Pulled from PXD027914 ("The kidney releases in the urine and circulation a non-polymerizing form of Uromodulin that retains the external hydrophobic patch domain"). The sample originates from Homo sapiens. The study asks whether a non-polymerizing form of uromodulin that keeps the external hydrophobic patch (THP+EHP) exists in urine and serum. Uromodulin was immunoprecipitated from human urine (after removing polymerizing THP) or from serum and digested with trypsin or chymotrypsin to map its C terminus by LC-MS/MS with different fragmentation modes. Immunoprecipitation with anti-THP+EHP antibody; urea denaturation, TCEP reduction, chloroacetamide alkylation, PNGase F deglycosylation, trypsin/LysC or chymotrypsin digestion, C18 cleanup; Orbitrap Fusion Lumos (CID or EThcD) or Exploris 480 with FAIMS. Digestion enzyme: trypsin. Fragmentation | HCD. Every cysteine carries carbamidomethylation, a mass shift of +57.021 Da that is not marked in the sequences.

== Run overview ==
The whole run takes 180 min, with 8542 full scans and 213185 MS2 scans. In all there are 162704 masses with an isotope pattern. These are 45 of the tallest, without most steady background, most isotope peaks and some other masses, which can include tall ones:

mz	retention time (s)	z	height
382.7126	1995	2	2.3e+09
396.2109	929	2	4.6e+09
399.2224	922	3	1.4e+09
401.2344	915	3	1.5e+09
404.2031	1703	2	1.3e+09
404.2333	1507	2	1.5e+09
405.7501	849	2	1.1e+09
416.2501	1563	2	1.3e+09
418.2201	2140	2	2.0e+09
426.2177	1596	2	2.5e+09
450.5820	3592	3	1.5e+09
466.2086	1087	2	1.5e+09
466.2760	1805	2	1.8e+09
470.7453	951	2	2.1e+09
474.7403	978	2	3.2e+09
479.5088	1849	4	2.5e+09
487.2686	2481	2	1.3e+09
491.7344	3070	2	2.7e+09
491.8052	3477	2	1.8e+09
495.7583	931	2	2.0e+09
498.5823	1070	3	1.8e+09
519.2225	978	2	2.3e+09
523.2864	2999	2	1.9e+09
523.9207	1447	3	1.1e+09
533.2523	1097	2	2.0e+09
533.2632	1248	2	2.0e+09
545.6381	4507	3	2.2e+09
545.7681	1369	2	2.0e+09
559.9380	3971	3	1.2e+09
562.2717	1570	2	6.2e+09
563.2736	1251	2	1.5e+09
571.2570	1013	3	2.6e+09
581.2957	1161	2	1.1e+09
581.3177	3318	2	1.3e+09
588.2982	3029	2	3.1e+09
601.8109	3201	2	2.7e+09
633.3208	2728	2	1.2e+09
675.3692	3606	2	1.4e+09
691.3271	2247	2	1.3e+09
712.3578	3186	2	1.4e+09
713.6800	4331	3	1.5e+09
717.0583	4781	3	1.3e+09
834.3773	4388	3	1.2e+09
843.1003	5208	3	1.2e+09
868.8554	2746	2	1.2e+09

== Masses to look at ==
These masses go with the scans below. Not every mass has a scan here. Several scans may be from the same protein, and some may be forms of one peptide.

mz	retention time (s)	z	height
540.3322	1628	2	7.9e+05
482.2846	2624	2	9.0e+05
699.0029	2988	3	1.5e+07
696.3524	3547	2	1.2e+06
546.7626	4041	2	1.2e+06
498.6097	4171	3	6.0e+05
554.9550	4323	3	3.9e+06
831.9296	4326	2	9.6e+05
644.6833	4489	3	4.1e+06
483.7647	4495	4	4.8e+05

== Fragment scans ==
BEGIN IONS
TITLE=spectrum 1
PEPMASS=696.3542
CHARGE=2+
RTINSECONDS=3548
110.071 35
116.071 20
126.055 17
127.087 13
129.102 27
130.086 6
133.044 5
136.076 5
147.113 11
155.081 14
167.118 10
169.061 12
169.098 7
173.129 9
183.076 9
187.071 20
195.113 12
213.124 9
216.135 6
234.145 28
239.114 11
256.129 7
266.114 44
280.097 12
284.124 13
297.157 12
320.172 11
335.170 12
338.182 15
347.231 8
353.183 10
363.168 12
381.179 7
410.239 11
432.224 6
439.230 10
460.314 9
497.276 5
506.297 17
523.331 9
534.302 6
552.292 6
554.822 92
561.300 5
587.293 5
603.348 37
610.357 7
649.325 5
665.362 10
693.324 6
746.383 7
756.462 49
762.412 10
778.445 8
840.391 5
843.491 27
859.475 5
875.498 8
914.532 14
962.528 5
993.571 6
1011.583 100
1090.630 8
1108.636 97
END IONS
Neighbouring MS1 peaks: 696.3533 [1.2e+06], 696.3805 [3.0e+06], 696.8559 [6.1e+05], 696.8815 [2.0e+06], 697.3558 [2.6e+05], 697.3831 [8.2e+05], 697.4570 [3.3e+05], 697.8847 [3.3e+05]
Peptide: SLHTLFGDKLCT
Conf.: 65%
Peak assignments: 110.071: H immonium; 338.182: b3; 280.097: y2; 320.172: b3-H2O; 439.230: b4; 173.129: a2; 534.302: b5-H2O; 693.324: y6; 133.044: C(cam) immonium; 587.293: y10-H2O^2; 840.391: y7

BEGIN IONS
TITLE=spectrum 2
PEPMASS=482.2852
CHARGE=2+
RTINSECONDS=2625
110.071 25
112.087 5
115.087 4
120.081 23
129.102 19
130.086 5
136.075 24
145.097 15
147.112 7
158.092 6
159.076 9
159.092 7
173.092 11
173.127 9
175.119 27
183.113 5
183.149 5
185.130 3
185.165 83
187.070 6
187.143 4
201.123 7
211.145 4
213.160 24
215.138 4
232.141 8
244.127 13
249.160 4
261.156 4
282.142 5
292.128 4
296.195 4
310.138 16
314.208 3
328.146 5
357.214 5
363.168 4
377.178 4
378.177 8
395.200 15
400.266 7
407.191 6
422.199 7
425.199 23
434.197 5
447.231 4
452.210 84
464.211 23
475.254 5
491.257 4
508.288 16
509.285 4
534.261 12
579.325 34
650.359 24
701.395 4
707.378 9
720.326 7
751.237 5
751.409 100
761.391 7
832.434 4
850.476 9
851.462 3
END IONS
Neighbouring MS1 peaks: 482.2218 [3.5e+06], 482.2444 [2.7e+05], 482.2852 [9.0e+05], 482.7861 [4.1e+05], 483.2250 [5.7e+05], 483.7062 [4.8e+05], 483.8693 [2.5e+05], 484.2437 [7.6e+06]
Peptide: LVTAALYGR
Conf.: 99%
Peak assignments: 751.409: y7; 185.165: a2; 579.325: y5; 175.119: y1; 650.359: y6; 136.075: Y immonium; 213.160: b2; 508.288: y4; 395.200: y3; 145.097: internal-TA-CO; 244.127: internal-TAA; 173.092: internal-TA; 173.127: internal-VT-CO; 850.476: y8; 378.177: y3-NH3; 232.141: y2; 201.123: internal-VT; 158.092: y1-NH3; 183.113: internal-VT-H2O; 112.087: R-NH3 immonium; 357.214: internal-TAAL; 296.195: b3-H2O; 491.257: y4-NH3; 314.208: b3; 185.130: internal-AL

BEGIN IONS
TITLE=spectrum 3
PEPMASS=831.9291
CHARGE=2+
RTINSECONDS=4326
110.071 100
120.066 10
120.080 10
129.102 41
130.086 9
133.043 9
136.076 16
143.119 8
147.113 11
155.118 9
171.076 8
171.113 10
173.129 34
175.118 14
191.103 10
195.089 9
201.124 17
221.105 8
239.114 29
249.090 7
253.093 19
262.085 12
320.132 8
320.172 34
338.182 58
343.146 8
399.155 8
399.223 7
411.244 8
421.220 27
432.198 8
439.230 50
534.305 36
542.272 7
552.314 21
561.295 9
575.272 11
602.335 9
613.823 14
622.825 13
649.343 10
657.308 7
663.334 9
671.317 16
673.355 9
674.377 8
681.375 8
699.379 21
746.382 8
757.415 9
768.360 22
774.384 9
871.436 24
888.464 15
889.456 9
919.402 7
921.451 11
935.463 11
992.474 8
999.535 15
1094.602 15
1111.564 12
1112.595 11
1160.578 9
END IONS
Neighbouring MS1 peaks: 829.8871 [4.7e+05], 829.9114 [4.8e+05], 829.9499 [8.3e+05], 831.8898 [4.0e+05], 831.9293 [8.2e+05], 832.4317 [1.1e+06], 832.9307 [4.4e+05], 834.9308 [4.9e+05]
Peptide: SLHTLFGDKLCTVAT
Conf.: 99%
Peak assignments: 110.071: H immonium; 338.182: b3; 439.230: b4; 534.305: b5-H2O; 320.172: b3-H2O; 173.129: a2; 239.114: internal-HT; 421.220: b4-H2O; 871.436: b8; 552.314: b5; 699.379: b6; 201.124: b2; 999.535: b9; 1094.602: b10-H2O; 262.085: internal-CT; 1111.564: y10; 1112.595: b10; 191.103: y2; 120.066: y1; 120.080: F immonium; 171.113: internal-VA; 663.334: y12^2; 133.043: C(cam) immonium; 889.456: y8-H2O; 681.375: b6-H2O; 221.105: internal-HT-H2O; 143.119: internal-VA-CO

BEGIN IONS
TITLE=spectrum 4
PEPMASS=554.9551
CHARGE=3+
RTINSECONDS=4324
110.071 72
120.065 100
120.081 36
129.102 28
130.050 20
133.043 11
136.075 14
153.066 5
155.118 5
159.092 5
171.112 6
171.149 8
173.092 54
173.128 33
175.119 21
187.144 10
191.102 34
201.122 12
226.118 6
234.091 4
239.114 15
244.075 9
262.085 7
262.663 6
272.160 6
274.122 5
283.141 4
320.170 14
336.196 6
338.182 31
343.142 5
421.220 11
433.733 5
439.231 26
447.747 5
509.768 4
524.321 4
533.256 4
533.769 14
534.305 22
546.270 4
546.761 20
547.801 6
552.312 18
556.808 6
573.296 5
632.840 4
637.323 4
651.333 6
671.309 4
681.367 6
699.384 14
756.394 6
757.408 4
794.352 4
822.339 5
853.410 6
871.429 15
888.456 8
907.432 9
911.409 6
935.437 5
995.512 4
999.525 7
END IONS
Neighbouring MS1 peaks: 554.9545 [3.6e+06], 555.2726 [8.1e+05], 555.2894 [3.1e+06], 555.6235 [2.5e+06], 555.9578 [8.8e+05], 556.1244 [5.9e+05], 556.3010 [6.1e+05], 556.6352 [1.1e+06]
The same neutral mass as scan 3, at another charge and at about the same time. Recurring here: scan 3's b3, b4, b5, b6, b8, b9, y1 and y2.
Peptide: SLHTLFGDKLCTVAT
Conf.: 99%
Peak assignments: 120.065: y1; 110.071: H immonium; 173.092: y2-H2O; 120.081: F immonium; 191.102: y2; 173.128: a2; 338.182: b3; 439.231: b4; 534.305: b5-H2O; 552.312: b5; 871.429: b8; 239.114: internal-HT; 699.384: b6; 320.170: b3-H2O; 201.122: b2; 133.043: C(cam) immonium; 421.220: b4-H2O; 244.075: internal-CT-H2O; 999.525: b9; 262.085: internal-CT; 556.808: b10^2; 681.367: b6-H2O; 272.160: y3-H2O; 547.801: b10-H2O^2; 171.112: internal-VA; 274.122: internal-LC; 234.091: internal-CT-CO; 524.321: a5

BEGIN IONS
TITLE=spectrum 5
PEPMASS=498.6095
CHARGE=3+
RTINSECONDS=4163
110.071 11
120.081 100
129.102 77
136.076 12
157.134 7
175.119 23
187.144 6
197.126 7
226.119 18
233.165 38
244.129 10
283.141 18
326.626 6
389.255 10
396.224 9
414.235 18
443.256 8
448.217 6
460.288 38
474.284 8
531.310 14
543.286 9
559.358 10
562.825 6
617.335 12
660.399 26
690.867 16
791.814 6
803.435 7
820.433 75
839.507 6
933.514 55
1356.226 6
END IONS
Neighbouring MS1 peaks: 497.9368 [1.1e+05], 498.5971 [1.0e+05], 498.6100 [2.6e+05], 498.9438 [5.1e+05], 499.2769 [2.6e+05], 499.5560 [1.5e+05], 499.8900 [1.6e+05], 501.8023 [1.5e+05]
Peptide: LFGDKLCTVATLR
Conf.: 99%
Peak assignments: 120.081: F immonium; 820.433: y7; 933.514: y8; 233.165: a2; 460.288: y4; 660.399: y6; 175.119: y1; 414.235: internal-GDKL; 690.867: y12^2; 531.310: y9^2; 617.335: y11^2; 244.129: internal-DK; 559.358: y5; 389.255: y3; 543.286: b5-H2O; 443.256: y4-NH3; 448.217: internal-FGDK

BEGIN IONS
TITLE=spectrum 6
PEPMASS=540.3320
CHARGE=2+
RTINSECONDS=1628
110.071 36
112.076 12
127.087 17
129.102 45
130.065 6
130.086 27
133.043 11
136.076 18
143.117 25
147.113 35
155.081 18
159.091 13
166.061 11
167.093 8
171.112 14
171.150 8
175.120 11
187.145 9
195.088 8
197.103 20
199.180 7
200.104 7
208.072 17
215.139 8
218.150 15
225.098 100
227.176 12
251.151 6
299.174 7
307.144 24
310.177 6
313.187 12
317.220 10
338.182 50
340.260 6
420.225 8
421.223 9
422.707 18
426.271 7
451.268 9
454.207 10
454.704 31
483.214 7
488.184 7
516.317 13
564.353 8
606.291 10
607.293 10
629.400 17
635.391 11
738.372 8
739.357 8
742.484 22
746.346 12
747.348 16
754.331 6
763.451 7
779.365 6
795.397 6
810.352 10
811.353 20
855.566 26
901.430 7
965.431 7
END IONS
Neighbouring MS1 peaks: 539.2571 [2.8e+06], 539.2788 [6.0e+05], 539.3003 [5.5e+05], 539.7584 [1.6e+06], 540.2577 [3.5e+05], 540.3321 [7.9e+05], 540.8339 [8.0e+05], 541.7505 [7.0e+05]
Peptide: SHLIIAQVAK
Conf.: 99%
Peak assignments: 225.098: b2; 338.182: b3; 129.102: y1-H2O; 110.071: H immonium; 147.113: y1; 130.086: y1-NH3; 855.566: y8; 143.117: internal-VA-CO; 742.484: y7; 197.103: a2; 629.400: y6; 218.150: y2; 171.112: internal-VA; 516.317: y5; 227.176: internal-LI; 313.187: internal-IAQ; 635.391: b6; 317.220: y3; 451.268: b4; 564.353: b5; 200.104: internal-AQ; 763.451: b7; 426.271: internal-IIAQ; 299.174: internal-AQV; 199.180: internal-LI-CO; 251.151: internal-HL; 340.260: internal-LII

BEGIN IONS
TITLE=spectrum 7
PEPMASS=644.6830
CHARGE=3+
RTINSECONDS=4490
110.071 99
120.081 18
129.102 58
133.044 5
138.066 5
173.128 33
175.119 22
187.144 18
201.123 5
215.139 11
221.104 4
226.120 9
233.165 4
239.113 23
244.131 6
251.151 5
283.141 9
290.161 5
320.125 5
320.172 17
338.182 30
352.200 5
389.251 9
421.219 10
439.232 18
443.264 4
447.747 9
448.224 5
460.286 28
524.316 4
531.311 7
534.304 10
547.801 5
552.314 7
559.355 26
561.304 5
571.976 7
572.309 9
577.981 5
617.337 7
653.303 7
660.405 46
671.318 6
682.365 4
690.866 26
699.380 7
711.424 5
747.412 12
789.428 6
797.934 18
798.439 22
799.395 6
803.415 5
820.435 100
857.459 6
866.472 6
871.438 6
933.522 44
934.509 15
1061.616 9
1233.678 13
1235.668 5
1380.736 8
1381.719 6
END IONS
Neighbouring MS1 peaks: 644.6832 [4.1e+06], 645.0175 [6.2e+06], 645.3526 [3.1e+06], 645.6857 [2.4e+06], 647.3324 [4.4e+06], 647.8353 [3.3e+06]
Against scan 3, the neutral mass is about 269.18 Da heavier. Recurring here: that scan's b2, b3, b4, b5, b6 and b8. Moved by the same mass, divided by the ion's charge: scan 3's y1 to 389.251 (y3 here), y2 to 460.286 (y4 here), y10 to 1380.736 (y12 here), y12^2 to 797.934 (y14^2 here).
Peptide: SLHTLFGDKLCTVATLR
Conf.: 99%
Peak assignments: 820.435: y7; 110.071: H immonium; 660.405: y6; 933.522: y8; 173.128: a2; 338.182: b3; 460.286: y4; 559.355: y5; 690.866: y12^2; 239.113: internal-HT; 175.119: y1; 798.439: y14^2+i; 120.081: F immonium; 797.934: y14^2; 439.232: b4; 187.144: internal-TL-CO; 320.172: b3-H2O; 1233.678: y11; 747.412: y13^2; 215.139: internal-TL; 421.219: b4-H2O; 534.304: b5-H2O; 389.251: y3; 1061.616: y9; 1380.736: y12; 531.311: y9^2; 617.337: y11^2; 552.314: b5; 699.380: b6; 871.438: b8; 244.131: internal-DK; 866.472: y15^2; 857.459: y15-H2O^2; 789.428: y14-NH3^2; 803.415: y7-NH3; 352.200: internal-LHT; 547.801: b10-H2O^2; 577.981: y15^3; 133.044: C(cam) immonium; 251.151: internal-LH; 201.123: b2; 320.125: internal-FGD; 682.365: y12-NH3^2; 221.104: internal-HT-H2O; 524.316: a5; 443.264: y4-NH3

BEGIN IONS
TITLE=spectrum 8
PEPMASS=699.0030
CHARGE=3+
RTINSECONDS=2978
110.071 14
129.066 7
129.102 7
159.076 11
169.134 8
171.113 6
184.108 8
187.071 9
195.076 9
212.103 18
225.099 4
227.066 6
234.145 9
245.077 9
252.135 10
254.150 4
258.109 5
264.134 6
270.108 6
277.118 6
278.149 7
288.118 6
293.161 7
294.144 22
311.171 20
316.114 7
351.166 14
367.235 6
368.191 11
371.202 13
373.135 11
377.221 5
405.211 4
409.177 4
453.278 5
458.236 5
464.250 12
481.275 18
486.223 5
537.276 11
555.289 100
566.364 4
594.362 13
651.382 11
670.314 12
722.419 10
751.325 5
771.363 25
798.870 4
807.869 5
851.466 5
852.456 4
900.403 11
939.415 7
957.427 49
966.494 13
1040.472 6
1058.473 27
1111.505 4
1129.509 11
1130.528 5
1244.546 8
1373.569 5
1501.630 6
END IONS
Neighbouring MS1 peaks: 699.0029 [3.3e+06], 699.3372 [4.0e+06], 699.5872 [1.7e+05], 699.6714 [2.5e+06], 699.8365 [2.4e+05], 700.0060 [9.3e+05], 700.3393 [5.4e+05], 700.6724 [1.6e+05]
Peptide: NPVGLIGAEN[Deamidated]ATGETDPSHSK
Conf.: 98%
Peak assignments: 555.289: y5; 957.427: y9; 1058.473: y10; 771.363: y7; 294.144: b3-NH3; 311.171: b3; 212.103: b2; 481.275: b5; 110.071: H immonium; 351.166: b4-NH3; 594.362: b6; 966.494: b10; 371.202: y3; 464.250: b5-NH3; 670.314: y6; 537.276: y5-H2O; 651.382: b7; 900.403: y8; 368.191: b4; 159.076: internal-TG; 1129.509: y11; 373.135: internal-GAEN[Deamidated]; 722.419: b8; 234.145: y2; 245.077: internal-EN[Deamidated]; 187.071: internal-N[Deamidated]A; 195.076: b2-NH3; 1244.546: y12; 184.108: a2; 129.102: y1-H2O; 293.161: b3-H2O; 939.415: y9-H2O; 278.149: y5^2; 316.114: internal-AEN[Deamidated]; 129.066: internal-GA; 288.118: internal-N[Deamidated]AT; 367.235: internal-PVGL; 1501.630: y15; 270.108: internal-N[Deamidated]AT-H2O; 171.113: internal-GL; 227.066: internal-EN[Deamidated]-H2O; 1040.472: y10-H2O; 851.466: b9; 458.236: y4; 751.325: y15^2; 807.869: y16^2; 258.109: internal-GAE; 1373.569: y13; 225.099: internal-SH; 254.150: internal-PVG; 566.364: a6; 1111.505: y11-H2O; 798.870: y16-H2O^2

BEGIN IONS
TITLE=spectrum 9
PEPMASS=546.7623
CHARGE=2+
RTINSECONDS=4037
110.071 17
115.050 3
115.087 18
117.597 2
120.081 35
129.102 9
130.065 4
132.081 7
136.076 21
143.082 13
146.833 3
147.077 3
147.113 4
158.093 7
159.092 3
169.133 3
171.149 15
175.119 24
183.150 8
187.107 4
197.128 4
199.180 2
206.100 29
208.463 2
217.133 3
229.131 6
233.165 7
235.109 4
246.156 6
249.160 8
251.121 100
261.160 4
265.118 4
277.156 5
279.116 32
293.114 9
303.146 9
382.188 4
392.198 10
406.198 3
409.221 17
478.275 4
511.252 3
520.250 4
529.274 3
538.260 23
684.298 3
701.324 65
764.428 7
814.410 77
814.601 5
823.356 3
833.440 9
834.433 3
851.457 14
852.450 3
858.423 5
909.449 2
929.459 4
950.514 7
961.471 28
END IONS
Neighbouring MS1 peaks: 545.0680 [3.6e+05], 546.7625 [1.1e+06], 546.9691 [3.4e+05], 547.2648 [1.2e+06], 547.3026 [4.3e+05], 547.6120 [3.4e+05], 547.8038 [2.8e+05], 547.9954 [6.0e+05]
Peptide: MFLYEYAR
Conf.: 99%
Peak assignments: 251.121: a2; 814.410: y6; 701.324: y5; 120.081: F immonium; 279.116: b2; 961.471: y7; 175.119: y1; 538.260: y4; 136.076: Y immonium; 409.221: y3; 392.198: b3; 293.114: internal-YE; 249.160: internal-LY-CO; 158.093: y1-NH3; 233.165: internal-FL-CO; 229.131: y2-NH3; 246.156: y2; 277.156: internal-LY; 261.160: internal-FL; 265.118: internal-YE-CO; 520.250: y4-H2O; 235.109: internal-YA; 684.298: b5; 406.198: internal-LYE

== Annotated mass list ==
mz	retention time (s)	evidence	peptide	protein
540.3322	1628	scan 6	SHLIIAQVAK	BTD
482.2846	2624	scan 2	LVTAALYGR	BTD
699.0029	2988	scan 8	NPVGLIGAEN[Deamidated]ATGETDPSHSK	BTD
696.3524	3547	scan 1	SLHTLFGDKLCT (uncertain)	ALB, if the peptide is right
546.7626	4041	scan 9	MFLYEYAR	ALB
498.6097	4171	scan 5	LFGDKLCTVATLR	ALB
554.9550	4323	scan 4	SLHTLFGDKLCTVAT	ALB
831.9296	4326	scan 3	SLHTLFGDKLCTVAT	ALB
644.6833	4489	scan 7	SLHTLFGDKLCTVATLR	ALB
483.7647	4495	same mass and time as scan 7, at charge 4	SLHTLFGDKLCTVATLR	ALB

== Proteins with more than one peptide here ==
- Scans 2, 6 and 8: 3 peptides of Biotinidase (BTD, P43251). These scans cover residues 330-360 and 530-538 of its 543 residues.
- Scans 3, 4, 5, 7 and 9: 4 peptides of Albumin (ALB, P02768). These scans cover residues 89-105 and 353-360 of its 609 residues. Scan 1 may belong here too.